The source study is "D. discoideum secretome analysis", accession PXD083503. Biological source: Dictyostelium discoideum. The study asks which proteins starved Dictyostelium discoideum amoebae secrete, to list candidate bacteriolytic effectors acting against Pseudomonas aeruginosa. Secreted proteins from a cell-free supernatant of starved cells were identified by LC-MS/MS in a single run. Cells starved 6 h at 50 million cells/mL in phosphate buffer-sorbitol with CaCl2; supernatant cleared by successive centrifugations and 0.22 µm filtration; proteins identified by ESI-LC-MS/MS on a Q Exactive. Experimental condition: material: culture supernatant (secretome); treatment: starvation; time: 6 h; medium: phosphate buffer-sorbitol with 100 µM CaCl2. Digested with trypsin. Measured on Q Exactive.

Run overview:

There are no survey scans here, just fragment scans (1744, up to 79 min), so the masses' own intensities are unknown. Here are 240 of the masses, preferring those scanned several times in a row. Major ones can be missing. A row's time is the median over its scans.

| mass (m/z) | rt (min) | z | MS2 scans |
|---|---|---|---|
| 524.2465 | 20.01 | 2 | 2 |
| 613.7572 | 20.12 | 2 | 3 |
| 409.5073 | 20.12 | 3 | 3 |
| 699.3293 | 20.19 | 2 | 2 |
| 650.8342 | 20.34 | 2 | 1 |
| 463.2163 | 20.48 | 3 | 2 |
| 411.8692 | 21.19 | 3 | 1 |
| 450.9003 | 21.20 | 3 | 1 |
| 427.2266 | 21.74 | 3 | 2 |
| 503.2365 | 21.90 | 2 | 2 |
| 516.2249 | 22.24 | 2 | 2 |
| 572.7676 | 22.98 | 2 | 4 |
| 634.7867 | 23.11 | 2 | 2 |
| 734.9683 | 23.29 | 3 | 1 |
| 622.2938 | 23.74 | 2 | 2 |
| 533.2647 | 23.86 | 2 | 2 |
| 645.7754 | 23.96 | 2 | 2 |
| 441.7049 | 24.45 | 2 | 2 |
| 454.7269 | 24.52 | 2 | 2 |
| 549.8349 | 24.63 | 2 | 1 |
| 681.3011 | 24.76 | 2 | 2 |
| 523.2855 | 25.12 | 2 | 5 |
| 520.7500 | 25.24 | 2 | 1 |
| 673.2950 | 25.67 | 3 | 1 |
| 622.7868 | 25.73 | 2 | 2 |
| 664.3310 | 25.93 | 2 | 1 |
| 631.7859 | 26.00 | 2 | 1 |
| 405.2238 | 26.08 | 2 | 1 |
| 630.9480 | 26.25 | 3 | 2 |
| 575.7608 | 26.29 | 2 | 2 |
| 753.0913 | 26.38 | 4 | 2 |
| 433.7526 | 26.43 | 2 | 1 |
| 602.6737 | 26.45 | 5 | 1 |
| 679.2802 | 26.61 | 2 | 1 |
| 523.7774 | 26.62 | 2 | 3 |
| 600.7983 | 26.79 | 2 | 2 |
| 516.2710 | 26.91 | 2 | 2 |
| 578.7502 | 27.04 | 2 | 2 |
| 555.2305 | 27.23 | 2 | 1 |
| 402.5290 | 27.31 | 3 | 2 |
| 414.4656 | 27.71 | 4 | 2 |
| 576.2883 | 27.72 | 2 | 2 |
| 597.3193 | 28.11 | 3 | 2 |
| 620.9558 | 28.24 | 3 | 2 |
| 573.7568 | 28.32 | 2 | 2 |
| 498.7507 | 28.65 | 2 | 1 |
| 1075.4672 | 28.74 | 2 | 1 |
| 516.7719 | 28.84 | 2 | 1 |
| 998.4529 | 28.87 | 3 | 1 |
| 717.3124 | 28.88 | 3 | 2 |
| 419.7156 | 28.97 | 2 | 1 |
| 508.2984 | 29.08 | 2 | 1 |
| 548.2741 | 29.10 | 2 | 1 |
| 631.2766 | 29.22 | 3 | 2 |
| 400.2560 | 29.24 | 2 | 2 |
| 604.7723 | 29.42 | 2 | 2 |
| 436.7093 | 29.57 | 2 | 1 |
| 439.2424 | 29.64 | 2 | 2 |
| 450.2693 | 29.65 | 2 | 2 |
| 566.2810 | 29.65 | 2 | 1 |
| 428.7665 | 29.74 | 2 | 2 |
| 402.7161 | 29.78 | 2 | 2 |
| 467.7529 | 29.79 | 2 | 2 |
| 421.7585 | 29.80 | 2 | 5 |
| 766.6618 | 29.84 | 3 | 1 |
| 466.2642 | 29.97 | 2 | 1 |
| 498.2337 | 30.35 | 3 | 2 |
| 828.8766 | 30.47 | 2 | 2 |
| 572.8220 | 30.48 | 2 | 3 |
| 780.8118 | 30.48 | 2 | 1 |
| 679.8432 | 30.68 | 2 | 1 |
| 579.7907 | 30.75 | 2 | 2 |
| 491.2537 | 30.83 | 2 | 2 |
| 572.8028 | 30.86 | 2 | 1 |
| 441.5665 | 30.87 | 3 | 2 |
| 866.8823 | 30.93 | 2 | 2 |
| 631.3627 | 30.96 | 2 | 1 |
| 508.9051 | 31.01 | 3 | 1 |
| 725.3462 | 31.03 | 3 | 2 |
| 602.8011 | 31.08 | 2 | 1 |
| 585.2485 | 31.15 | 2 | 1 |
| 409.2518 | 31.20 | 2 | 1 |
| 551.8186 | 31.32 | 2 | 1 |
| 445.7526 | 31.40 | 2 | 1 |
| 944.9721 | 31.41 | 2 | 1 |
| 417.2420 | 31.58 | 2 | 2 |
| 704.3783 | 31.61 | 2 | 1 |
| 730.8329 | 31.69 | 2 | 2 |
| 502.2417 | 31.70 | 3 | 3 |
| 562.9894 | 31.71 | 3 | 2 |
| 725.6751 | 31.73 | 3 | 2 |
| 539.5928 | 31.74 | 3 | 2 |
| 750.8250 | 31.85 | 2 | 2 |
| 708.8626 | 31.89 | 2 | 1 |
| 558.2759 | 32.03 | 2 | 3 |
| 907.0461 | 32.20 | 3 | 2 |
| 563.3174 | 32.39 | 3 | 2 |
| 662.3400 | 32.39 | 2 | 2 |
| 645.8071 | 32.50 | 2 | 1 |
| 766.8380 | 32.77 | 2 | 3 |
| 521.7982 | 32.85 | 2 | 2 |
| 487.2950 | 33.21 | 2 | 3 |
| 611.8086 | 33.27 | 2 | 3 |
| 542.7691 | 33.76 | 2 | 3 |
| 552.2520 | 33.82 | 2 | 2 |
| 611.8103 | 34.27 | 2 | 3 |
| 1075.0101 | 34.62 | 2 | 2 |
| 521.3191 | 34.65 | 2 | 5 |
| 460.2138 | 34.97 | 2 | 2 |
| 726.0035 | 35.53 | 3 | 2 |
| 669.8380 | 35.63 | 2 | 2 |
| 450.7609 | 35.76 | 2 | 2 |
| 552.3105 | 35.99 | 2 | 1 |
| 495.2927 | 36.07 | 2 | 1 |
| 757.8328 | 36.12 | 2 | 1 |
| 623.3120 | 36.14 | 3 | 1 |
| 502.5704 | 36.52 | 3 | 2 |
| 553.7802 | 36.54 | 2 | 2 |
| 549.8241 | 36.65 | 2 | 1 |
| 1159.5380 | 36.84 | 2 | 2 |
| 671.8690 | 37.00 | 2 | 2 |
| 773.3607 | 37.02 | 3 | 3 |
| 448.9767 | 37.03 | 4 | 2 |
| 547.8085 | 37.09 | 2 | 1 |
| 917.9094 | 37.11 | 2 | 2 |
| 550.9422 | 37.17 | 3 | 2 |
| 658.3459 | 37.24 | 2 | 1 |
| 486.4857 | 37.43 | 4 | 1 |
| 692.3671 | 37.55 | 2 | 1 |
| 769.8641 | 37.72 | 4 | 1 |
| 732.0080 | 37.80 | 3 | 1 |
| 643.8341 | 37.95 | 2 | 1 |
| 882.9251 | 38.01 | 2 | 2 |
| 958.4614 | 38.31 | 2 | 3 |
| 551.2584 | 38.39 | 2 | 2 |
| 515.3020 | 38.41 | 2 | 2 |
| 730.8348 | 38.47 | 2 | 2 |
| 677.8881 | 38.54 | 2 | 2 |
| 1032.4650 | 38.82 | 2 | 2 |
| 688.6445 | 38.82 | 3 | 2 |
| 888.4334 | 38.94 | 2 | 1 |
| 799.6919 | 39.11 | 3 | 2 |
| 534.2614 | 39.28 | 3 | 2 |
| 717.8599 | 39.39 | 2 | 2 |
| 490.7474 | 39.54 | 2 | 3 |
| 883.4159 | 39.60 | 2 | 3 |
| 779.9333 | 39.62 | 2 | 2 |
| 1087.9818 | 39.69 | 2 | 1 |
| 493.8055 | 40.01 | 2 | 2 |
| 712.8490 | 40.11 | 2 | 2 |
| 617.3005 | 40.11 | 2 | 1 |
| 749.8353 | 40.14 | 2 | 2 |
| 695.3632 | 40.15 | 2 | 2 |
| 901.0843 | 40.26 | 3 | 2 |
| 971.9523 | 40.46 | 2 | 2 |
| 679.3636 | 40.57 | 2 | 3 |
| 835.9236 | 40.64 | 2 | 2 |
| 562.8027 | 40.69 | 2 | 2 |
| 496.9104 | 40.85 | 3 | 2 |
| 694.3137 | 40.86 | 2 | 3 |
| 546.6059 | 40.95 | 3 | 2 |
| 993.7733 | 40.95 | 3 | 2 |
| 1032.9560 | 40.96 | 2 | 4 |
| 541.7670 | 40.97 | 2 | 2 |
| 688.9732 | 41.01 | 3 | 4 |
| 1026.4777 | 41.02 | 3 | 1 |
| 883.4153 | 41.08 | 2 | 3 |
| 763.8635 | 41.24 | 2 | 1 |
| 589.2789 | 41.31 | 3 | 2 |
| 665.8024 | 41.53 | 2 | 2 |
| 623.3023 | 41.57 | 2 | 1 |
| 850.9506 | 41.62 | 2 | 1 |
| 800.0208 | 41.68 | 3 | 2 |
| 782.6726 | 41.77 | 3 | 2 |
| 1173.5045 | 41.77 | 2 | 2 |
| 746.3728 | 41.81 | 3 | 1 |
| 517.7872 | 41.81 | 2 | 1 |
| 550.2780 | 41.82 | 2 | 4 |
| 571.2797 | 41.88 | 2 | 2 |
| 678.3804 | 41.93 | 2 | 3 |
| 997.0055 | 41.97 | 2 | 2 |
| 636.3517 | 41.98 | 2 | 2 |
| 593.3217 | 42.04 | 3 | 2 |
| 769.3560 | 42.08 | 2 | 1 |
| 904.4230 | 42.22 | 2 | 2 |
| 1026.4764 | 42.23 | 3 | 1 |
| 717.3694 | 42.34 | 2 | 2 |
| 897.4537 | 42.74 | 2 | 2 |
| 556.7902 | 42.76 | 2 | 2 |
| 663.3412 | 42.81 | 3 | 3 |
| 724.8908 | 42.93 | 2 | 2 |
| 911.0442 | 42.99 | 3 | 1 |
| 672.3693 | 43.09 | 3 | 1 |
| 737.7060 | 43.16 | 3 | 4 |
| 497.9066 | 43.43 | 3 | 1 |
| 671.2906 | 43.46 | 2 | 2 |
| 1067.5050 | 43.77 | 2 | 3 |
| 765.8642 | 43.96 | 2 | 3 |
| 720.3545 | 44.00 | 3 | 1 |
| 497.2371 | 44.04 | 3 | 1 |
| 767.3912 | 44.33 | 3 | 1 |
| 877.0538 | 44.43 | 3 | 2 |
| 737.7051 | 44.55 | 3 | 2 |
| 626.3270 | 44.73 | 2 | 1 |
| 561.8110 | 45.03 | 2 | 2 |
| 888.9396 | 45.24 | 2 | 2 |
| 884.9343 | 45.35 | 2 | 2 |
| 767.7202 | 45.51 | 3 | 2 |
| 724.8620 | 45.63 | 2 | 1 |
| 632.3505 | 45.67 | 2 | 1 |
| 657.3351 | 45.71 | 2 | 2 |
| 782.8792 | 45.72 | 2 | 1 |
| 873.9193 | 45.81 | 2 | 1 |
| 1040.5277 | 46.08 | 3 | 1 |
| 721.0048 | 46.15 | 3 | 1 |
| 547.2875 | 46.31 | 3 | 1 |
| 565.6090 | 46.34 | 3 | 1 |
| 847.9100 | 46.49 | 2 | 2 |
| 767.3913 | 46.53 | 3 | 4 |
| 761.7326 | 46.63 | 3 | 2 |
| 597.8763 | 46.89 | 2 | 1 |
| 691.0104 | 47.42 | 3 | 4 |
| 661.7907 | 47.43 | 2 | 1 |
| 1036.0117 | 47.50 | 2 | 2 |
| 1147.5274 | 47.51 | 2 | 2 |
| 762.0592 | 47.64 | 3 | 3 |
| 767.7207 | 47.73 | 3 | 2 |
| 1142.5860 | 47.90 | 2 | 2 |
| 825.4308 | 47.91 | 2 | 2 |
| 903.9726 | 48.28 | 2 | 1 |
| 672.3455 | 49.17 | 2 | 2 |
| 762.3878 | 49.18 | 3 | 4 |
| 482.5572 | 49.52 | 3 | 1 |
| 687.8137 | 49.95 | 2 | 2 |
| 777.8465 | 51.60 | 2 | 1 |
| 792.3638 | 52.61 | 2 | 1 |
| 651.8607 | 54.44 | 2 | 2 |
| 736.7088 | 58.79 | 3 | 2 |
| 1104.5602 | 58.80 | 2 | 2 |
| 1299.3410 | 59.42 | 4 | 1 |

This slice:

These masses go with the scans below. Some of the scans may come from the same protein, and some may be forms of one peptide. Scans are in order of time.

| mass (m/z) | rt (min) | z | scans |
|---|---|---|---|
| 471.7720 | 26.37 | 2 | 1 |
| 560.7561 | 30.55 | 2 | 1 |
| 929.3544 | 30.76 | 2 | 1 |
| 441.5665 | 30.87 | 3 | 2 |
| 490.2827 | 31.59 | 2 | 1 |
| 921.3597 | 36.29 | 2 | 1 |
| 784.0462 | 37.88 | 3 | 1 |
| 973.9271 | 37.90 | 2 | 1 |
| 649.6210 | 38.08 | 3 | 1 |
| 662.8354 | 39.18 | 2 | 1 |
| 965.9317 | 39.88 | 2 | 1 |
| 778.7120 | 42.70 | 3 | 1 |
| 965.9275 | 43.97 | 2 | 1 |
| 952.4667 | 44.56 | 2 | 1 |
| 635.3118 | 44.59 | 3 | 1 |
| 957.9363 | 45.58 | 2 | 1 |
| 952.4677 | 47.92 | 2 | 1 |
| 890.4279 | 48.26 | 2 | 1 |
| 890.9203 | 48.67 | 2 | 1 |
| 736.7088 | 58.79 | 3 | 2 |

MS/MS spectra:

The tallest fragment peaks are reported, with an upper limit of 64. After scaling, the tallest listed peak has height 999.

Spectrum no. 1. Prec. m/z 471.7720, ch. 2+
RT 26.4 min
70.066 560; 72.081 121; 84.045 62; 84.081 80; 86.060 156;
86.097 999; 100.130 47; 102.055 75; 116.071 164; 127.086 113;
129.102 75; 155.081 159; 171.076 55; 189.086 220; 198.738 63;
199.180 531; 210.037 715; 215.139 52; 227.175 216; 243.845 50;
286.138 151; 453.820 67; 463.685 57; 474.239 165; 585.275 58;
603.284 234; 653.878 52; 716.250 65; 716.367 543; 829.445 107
Sequence: ILLENQGR (very likely)
Protein: Beta-galactosidase 1 (glb1, Q54GE1)
Labelled peaks: 474.239 is y4; 603.284 is y5; 716.367 is y6; 829.445 is y7; 227.175 is b2; 585.275 is y5-H2O; 199.180 is a2; 84.045 is immonium E-H2O; 86.097 is immonium L/I; 102.055 is immonium E

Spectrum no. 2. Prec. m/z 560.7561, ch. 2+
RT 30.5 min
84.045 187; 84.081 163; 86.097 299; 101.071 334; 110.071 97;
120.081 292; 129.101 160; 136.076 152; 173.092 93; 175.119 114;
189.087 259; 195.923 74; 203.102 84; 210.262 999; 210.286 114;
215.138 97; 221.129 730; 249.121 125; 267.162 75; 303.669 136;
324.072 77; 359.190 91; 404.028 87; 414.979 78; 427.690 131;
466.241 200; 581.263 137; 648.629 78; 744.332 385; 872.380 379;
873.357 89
Sequence: TFQYDQYR (near certain)
Protein: Transmembrane protein (DDB_G0276921, Q86KQ8)
Labelled peaks: 175.119 is y1; 466.241 is y3; 581.263 is y4; 744.332 is y5; 872.380 is y6; 249.121 is b2; 427.690 is y6-H2O^2+; 221.129 is a2; 84.045 is immonium Q-NH3; 101.071 is immonium Q; 120.081 is immonium F; 136.076 is immonium Y

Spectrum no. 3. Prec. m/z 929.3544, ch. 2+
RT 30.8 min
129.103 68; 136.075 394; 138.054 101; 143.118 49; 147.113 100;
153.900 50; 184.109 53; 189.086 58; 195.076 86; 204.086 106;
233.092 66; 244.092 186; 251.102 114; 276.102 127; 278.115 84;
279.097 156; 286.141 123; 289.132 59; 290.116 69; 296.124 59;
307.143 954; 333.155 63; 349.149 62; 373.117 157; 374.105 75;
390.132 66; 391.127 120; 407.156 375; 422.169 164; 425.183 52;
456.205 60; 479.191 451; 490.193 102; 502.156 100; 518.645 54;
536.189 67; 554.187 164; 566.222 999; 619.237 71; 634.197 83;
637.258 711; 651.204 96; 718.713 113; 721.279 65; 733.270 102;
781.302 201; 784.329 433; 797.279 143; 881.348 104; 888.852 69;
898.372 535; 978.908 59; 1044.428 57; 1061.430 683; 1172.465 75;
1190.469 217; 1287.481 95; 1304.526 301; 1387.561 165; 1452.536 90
Sequence: YDQM(+15.99)NEYNFASGDC(+57.02)K (near certain)
Protein: FZ domain-containing protein (DDB_G0286953, Q54L19)
Labelled peaks: 147.113 is y1; 307.143 is y2; 422.169 is y3; 479.191 is y4; 566.222 is y5; 637.258 is y6; 784.329 is y7; 898.372 is y8; 1061.430 is y9; 1190.469 is y10; 1304.526 is y11; 279.097 is b2; 407.156 is b3; 554.187 is b4; 797.279 is b6; 129.103 is y1-H2O; 289.132 is y2-H2O; 290.116 is y2-NH3; 881.348 is y8-NH3; 1172.465 is y10-H2O; 1287.481 is y11-NH3; 1387.561 is y12-CH4SO; 781.302 is y13-H2O^2+; 390.132 is b3-NH3; 490.193 is b4-CH4SO; 651.204 is b5-NH3; 251.102 is a2; 244.092 is internal DQ; 276.102 is internal QM(+15.99); 278.115 is internal YN; 333.155 is internal NFA; 391.127 is internal DQM(+15.99); 425.183 is internal YNF; 136.075 is immonium Y

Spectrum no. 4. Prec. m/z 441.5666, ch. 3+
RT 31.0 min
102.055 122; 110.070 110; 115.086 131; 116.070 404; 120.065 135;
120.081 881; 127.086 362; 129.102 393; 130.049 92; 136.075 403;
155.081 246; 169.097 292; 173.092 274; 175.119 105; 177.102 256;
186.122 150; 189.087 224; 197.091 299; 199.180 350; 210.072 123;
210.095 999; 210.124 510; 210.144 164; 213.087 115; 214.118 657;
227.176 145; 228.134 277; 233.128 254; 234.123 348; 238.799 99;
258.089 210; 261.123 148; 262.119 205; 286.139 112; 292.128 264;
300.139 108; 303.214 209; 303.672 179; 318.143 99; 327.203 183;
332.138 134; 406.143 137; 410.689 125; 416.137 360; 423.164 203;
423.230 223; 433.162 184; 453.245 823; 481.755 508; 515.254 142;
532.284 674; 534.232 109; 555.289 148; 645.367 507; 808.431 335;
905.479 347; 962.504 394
Sequence: VNFGPYLNDRK (near certain)
Protein: Beta-galactosidase 1 (glb1, Q54GE1)
Labelled peaks: 303.214 is y2; 532.284 is y4; 645.367 is y5; 808.431 is y6; 905.479 is y7; 453.245 is y7^2+; 962.504 is y8; 481.755 is y8^2+; 555.289 is y9^2+; 214.118 is b2; 129.102 is y1-H2O; 197.091 is b2-NH3; 186.122 is a2; 127.086 is internal GP-CO; 155.081 is internal GP; 228.134 is internal LN; 233.128 is internal PY-CO; 234.123 is internal NF-CO; 261.123 is internal PY; 262.119 is internal NF; 318.143 is internal GPY; 120.081 is immonium F; 136.075 is immonium Y

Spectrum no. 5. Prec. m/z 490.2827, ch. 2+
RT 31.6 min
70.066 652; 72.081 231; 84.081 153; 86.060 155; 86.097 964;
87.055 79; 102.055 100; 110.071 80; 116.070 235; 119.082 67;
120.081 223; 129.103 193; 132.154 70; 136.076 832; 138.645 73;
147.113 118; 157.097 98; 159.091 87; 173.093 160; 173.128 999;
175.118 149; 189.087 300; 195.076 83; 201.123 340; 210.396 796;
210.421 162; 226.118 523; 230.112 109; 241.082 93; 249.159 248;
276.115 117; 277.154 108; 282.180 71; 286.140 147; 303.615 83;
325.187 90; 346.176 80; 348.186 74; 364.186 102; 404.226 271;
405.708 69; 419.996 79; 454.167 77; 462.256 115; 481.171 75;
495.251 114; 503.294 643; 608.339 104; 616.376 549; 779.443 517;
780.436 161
Sequence: SLYLVTQR (very likely)
Protein: Uncharacterized protein (DDB_G0269834, Q55D04)
Labelled peaks: 175.118 is y1; 404.226 is y3; 503.294 is y4; 616.376 is y5; 779.443 is y6; 201.123 is b2; 364.186 is b3; 346.176 is b3-H2O; 173.128 is a2; 230.112 is internal TQ; 249.159 is internal LY-CO; 277.154 is internal LY; 72.081 is immonium V; 86.097 is immonium L/I; 136.076 is immonium Y

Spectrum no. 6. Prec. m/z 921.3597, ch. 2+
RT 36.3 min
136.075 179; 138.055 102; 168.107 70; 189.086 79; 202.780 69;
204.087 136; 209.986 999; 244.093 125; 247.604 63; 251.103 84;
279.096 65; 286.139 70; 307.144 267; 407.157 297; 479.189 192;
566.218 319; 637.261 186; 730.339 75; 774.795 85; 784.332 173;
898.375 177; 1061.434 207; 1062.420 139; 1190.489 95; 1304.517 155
Against scan 3, the neutral mass is about 15.99 Da lighter. Shared peaks include that scan's y4, y5, y6, y7, y8, y9, y10 and y11.
Sequence: YDQMNEYNFASGDC(+57.02)K (near certain)
Protein: FZ domain-containing protein (DDB_G0286953, Q54L19)
Labelled peaks: 307.144 is y2; 479.189 is y4; 566.218 is y5; 637.261 is y6; 784.332 is y7; 898.375 is y8; 1061.434 is y9; 1190.489 is y10; 1304.517 is y11; 279.096 is b2; 407.157 is b3; 251.103 is a2; 244.093 is internal DQ; 136.075 is immonium Y

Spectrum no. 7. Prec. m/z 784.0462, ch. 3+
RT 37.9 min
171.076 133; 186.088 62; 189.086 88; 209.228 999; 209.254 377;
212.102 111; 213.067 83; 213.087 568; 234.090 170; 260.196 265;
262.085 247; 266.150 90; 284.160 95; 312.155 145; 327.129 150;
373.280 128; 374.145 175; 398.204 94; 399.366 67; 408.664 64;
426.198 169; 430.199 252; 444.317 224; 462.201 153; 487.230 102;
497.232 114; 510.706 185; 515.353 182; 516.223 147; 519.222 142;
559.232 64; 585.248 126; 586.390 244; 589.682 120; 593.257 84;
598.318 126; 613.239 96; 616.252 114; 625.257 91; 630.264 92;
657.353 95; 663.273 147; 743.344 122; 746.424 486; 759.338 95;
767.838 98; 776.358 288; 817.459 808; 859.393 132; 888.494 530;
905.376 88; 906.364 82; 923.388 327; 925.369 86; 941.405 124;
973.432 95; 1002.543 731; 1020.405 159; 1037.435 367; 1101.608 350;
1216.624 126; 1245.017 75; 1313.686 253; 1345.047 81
Sequence: C(+57.02)TGKTDLM(+15.99)NPDVNAAC(+57.02)AAAILK (near certain)
Protein: Transglycosylase SLT domain-containing protein (DDB_G0278563, Q54XV8)
Labelled peaks: 260.196 is y2; 373.280 is y3; 444.317 is y4; 515.353 is y5; 586.390 is y6; 746.424 is y7; 817.459 is y8; 888.494 is y9; 1002.543 is y10; 1101.608 is y11; 1216.624 is y12; 1313.686 is y13; 657.353 is y13^2+; 262.085 is b2; 663.273 is b6; 776.358 is b7; 923.388 is b8; 462.201 is b8^2+; 1037.435 is b9; 519.222 is b9^2+; 625.257 is b11^2+; 759.338 is b7-NH3; 859.393 is b8-CH4SO; 905.376 is b8-H2O; 906.364 is b8-NH3; 973.432 is b9-CH4SO; 1020.405 is b9-NH3; 510.706 is b9-NH3^2+; 559.232 is b10-NH3^2+; 616.252 is b11-H2O^2+; 234.090 is a2; 186.088 is internal NA; 212.102 is internal NP; 213.087 is internal PD; 312.155 is internal PDV; 327.129 is internal NPD; 374.145 is internal AAC(+57.02)A; 426.198 is internal NPDV; 497.232 is internal PDVNA

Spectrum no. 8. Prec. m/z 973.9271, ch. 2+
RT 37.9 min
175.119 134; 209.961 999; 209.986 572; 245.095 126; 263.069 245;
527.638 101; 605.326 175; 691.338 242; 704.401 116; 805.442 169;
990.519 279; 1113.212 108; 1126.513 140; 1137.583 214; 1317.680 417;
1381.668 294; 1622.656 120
Sequence: M(+15.99)DSTDPM(+15.99)FGQTVTTLDR (near certain)
Protein: FZ domain-containing protein (DDB_G0286953, Q54L19)
Labelled peaks: 175.119 is y1; 605.326 is y5; 704.401 is y6; 805.442 is y7; 990.519 is y9; 1137.583 is y10; 1381.668 is y12; 691.338 is y12^2+; 263.069 is b2; 1317.680 is y12-CH4SO; 245.095 is internal PM(+15.99)

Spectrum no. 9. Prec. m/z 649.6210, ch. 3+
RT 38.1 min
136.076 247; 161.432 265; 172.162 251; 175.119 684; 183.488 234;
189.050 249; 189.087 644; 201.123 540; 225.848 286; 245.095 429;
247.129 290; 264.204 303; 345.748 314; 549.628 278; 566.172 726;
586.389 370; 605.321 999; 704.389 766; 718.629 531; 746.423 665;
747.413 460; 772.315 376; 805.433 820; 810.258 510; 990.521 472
The same neutral mass as scan 8, in a different charge state and at about the same time. The peaks in common include that scan's y1, y5, y6, y7 and y9.
Sequence: M(+15.99)DSTDPM(+15.99)FGQTVTTLDR (very likely)
Protein: FZ domain-containing protein (DDB_G0286953, Q54L19)
Labelled peaks: 175.119 is y1; 605.321 is y5; 704.389 is y6; 805.433 is y7; 990.521 is y9; 566.172 is b5; 810.258 is b7; 189.087 is internal ST; 201.123 is internal TV; 245.095 is internal PM(+15.99)

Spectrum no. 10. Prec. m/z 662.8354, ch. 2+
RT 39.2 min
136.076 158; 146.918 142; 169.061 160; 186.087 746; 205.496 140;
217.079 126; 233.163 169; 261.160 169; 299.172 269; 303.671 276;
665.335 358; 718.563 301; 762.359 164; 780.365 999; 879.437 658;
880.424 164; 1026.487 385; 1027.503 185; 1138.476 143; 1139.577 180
Sequence: GQLFVN(+0.98)GYNVGR (near certain)
Protein: Beta-galactosidase 1 (glb1, Q54GE1)
Labelled peaks: 665.335 is y6; 780.365 is y7; 879.437 is y8; 1026.487 is y9; 1139.577 is y10; 186.087 is b2; 299.172 is b3; 880.424 is b8; 169.061 is b2-NH3; 233.163 is internal LF-CO; 261.160 is internal LF; 136.076 is immonium Y

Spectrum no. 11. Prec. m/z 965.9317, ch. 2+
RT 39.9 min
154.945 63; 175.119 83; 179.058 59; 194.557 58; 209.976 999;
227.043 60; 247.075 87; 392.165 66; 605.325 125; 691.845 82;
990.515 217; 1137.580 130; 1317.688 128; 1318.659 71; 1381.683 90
Against scan 8, this peptide measures about 15.99 Da lighter. Shared peaks include that scan's y1, y5, y9, y10 and y12. Shifted by that mass: that scan's b2 to 247.075.
Sequence: MDSTDPM(+15.99)FGQTVTTLDR (very likely)
Protein: FZ domain-containing protein (DDB_G0286953, Q54L19)
Labelled peaks: 175.119 is y1; 605.325 is y5; 990.515 is y9; 1137.580 is y10; 1381.683 is y12; 247.075 is b2; 1317.688 is y12-CH4SO; 392.165 is internal PM(+15.99)F

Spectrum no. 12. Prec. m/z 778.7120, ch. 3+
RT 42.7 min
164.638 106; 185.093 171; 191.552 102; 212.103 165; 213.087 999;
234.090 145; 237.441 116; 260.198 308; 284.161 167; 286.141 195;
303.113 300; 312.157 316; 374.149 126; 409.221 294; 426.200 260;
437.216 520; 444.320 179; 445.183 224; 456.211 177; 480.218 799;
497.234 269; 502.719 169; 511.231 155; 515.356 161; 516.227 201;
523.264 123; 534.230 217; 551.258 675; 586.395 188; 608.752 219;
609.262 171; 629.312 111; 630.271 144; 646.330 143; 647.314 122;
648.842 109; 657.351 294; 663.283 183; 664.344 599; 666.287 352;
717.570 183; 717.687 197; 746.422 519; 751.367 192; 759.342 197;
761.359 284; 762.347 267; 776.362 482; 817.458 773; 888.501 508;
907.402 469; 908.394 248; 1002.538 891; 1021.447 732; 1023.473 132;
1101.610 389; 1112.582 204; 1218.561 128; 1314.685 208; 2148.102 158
Relative to scan 7, the neutral mass is about 16.00 Da lighter. The peaks in common include scan 7's y5, y6, y7, y8, y9, y10, y11 and y13^2+. Shifted by that mass, divided by the ion's charge: scan 7's b8 to 907.402, b9 to 1021.447, b9^2+ to 511.231.
Sequence: C(+57.02)TGKTDLMNPDVNAAC(+57.02)AAAILK (near certain)
Protein: Transglycosylase SLT domain-containing protein (DDB_G0278563, Q54XV8)
Labelled peaks: 260.198 is y2; 444.320 is y4; 515.356 is y5; 586.395 is y6; 746.422 is y7; 817.458 is y8; 888.501 is y9; 1002.538 is y10; 1101.610 is y11; 657.351 is y13^2+; 663.283 is b6; 776.362 is b7; 907.402 is b8; 1021.447 is b9; 511.231 is b9^2+; 759.342 is b14^2+; 648.842 is y13-NH3^2+; 502.719 is b9-NH3^2+; 608.752 is b11-NH3^2+; 234.090 is a2; 185.093 is internal PD-CO; 212.103 is internal NP; 213.087 is internal PD; 303.113 is internal AAC(+57.02); 312.157 is internal PDV; 374.149 is internal AAC(+57.02)A; 426.200 is internal NPDV; 497.234 is internal PDVNA

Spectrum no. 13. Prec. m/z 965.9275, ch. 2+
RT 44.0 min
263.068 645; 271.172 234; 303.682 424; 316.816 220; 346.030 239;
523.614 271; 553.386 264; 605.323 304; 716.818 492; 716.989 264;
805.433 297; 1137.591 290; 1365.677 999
Against scan 8, the neutral mass is about 16.00 Da lighter. Recurring here: scan 8's b2, y5, y7 and y10. Moved by the same mass: scan 8's y12 to 1365.677.
Sequence: M(+15.99)DSTDPMFGQTVTTLDR (very likely)
Protein: FZ domain-containing protein (DDB_G0286953, Q54L19)
Labelled peaks: 605.323 is y5; 805.433 is y7; 1137.591 is y10; 1365.677 is y12; 263.068 is b2

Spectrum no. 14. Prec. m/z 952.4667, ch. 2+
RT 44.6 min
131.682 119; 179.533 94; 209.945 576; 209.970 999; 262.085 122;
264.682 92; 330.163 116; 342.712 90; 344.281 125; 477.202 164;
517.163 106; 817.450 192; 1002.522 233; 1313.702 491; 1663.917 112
Compared with scan 7, this peptide measures about 446.20 Da lighter. The peaks in common include that scan's y8, y10 and y13. Moved by the same mass: that scan's b7 to 330.163 (b3 here).
Sequence: TDLM(+15.99)NPDVNAAC(+57.02)AAAILK (very likely)
Protein: Transglycosylase SLT domain-containing protein (DDB_G0278563, Q54XV8)
Labelled peaks: 817.450 is y8; 1002.522 is y10; 1313.702 is y13; 330.163 is b3; 477.202 is b4

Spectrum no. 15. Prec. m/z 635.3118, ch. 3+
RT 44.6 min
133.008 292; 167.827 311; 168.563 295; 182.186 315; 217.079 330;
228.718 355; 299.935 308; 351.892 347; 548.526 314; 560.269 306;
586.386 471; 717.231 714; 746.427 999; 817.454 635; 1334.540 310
Compared with scan 7, the neutral mass is about 446.20 Da lighter. Shared peaks include scan 7's y6, y7 and y8.
Sequence: TDLM(+15.99)NPDVNAAC(+57.02)AAAILK (toss-up)
Protein: Transglycosylase SLT domain-containing protein (DDB_G0278563, Q54XV8), if the peptide is right
Labelled peaks: 586.386 is y6; 746.427 is y7; 817.454 is y8; 217.079 is b2

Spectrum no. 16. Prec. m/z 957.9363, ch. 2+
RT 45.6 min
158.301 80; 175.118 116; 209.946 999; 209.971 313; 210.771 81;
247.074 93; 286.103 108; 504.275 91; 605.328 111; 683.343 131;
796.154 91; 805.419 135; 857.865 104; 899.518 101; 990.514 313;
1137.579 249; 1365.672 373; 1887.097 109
Compared with scan 13, this peptide measures about 15.98 Da lighter. Recurring here: scan 13's y5, y10 and y12.
Sequence: MDSTDPMFGQTVTTLDR (very likely)
Protein: FZ domain-containing protein (DDB_G0286953, Q54L19)
Labelled peaks: 175.118 is y1; 504.275 is y4; 605.328 is y5; 990.514 is y9; 1137.579 is y10; 1365.672 is y12; 683.343 is y12^2+; 247.074 is b2

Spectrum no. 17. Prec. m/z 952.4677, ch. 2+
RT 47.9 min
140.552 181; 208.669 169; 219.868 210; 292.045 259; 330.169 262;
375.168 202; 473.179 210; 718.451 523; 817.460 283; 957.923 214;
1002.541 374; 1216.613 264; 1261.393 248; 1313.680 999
The same precursor as scan 14, but 3 min later. The peaks in common include scan 14's b3, y8, y10 and y13.
Sequence: TDLM(+15.99)NPDVNAAC(+57.02)AAAILK (very likely)
Protein: Transglycosylase SLT domain-containing protein (DDB_G0278563, Q54XV8)
Labelled peaks: 817.460 is y8; 1002.541 is y10; 1216.613 is y12; 1313.680 is y13; 330.169 is b3; 375.168 is internal LM(+15.99)N

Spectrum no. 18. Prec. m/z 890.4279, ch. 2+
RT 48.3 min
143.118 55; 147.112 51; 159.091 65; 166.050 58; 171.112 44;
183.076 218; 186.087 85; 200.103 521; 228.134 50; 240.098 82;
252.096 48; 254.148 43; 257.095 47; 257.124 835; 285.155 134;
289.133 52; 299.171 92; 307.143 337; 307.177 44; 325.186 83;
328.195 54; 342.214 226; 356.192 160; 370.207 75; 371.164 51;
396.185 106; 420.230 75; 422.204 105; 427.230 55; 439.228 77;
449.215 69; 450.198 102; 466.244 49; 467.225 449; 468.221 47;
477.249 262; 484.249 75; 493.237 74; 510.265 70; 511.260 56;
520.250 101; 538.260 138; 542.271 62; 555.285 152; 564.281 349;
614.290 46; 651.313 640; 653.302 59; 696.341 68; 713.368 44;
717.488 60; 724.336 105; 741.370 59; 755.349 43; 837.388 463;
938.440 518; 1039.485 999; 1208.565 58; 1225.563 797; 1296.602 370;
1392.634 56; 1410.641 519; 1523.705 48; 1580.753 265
Sequence: AQGLNAWTTWSSGLC(+57.02)K (near certain)
Protein: Transglycosylase SLT domain-containing protein (DDB_G0278563, Q54XV8)
Labelled peaks: 147.112 is y1; 307.143 is y2; 420.230 is y3; 477.249 is y4; 564.281 is y5; 651.313 is y6; 837.388 is y7; 938.440 is y8; 1039.485 is y9; 520.250 is y9^2+; 1225.563 is y10; 1296.602 is y11; 1410.641 is y12; 1580.753 is y14; 200.103 is b2; 257.124 is b3; 370.207 is b4; 484.249 is b5; 555.285 is b6; 741.370 is b7; 289.133 is y2-H2O; 1392.634 is y12-H2O; 183.076 is b2-NH3; 240.098 is b3-NH3; 466.244 is b5-H2O; 467.225 is b5-NH3; 538.260 is b6-NH3; 724.336 is b7-NH3; 342.214 is a4; 713.368 is a7; 143.118 is internal GL-CO; 171.112 is internal GL; 186.087 is internal QG; 228.134 is internal LN; 285.155 is internal GLN; 299.171 is internal QGL; 356.192 is internal GLNA; 159.091 is immonium W

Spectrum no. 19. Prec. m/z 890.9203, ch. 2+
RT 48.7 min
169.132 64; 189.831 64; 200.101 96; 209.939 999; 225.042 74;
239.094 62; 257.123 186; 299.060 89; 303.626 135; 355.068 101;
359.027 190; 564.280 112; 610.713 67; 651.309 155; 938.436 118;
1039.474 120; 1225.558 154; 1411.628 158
Relative to scan 18, this peptide measures about 0.98 Da heavier. Shared peaks include that scan's b2, b3, y5, y6, y8, y9 and y10. Shifted by that mass: scan 18's y12 to 1411.628.
Sequence: AQGLN(+0.98)AWTTWSSGLC(+57.02)K (very likely)
Protein: Transglycosylase SLT domain-containing protein (DDB_G0278563, Q54XV8)
Labelled peaks: 564.280 is y5; 651.309 is y6; 938.436 is y8; 1039.474 is y9; 1225.558 is y10; 1411.628 is y12; 200.101 is b2; 257.123 is b3

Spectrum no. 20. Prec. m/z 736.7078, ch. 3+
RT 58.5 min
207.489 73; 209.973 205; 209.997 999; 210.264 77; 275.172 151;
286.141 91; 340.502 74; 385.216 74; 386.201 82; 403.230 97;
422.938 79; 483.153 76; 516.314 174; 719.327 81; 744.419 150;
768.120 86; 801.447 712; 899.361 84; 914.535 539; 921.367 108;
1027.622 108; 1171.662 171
Sequence: unknown

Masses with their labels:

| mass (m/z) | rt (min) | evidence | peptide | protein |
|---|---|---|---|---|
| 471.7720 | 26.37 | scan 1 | ILLENQGR | glb1 |
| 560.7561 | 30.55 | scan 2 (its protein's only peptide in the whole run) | TFQYDQYR | Transmembrane protein (Q86KQ8) (rests on one peptide) |
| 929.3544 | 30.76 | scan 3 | YDQM(+15.99)NEYNFASGDC(+57.02)K | FZ domain-containing protein (Q54L19) |
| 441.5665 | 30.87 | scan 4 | VNFGPYLNDRK | glb1 |
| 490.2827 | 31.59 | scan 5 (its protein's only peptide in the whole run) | SLYLVTQR | Uncharacterized protein (Q55D04) (rests on one peptide) |
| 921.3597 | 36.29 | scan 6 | YDQMNEYNFASGDC(+57.02)K | FZ domain-containing protein (Q54L19) |
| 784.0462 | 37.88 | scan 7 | C(+57.02)TGKTDLM(+15.99)NPDVNAAC(+57.02)AAAILK | Transglycosylase SLT domain-containing protein (Q54XV8) |
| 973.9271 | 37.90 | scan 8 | M(+15.99)DSTDPM(+15.99)FGQTVTTLDR | FZ domain-containing protein (Q54L19) |
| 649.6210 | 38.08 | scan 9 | M(+15.99)DSTDPM(+15.99)FGQTVTTLDR | FZ domain-containing protein (Q54L19) |
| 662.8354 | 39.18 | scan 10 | GQLFVN(+0.98)GYNVGR | glb1 |
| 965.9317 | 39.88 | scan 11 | MDSTDPM(+15.99)FGQTVTTLDR | FZ domain-containing protein (Q54L19) |
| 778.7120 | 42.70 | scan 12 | C(+57.02)TGKTDLMNPDVNAAC(+57.02)AAAILK | Transglycosylase SLT domain-containing protein (Q54XV8) |
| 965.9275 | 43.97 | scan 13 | M(+15.99)DSTDPMFGQTVTTLDR | FZ domain-containing protein (Q54L19) |
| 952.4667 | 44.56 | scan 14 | TDLM(+15.99)NPDVNAAC(+57.02)AAAILK | Transglycosylase SLT domain-containing protein (Q54XV8) |
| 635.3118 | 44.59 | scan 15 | TDLM(+15.99)NPDVNAAC(+57.02)AAAILK (uncertain) | Transglycosylase SLT domain-containing protein (Q54XV8), if the peptide is right |
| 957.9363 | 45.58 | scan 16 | MDSTDPMFGQTVTTLDR | FZ domain-containing protein (Q54L19) |
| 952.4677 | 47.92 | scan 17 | TDLM(+15.99)NPDVNAAC(+57.02)AAAILK | Transglycosylase SLT domain-containing protein (Q54XV8) |
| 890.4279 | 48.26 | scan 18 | AQGLNAWTTWSSGLC(+57.02)K | Transglycosylase SLT domain-containing protein (Q54XV8) |
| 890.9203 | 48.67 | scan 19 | AQGLN(+0.98)AWTTWSSGLC(+57.02)K | Transglycosylase SLT domain-containing protein (Q54XV8) |
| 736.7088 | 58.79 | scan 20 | not assigned | - |

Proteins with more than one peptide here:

- Scans 1, 4 and 10: 3 peptides of Beta-galactosidase 1 (glb1, Q54GE1). These scans cover residues 520-538 and 613-624 of its 671 residues.
- Scans 3, 6, 8, 9, 11, 13 and 16: 2 peptides of FZ domain-containing protein (DDB_G0286953, Q54L19). These scans cover residues 66-97 of its 318 residues.
- Scans 7, 12, 14, 17, 18 and 19: 3 peptides of Transglycosylase SLT domain-containing protein (DDB_G0278563, Q54XV8). These scans cover residues 85-122 of its 199 residues. Scan 15 may belong here too.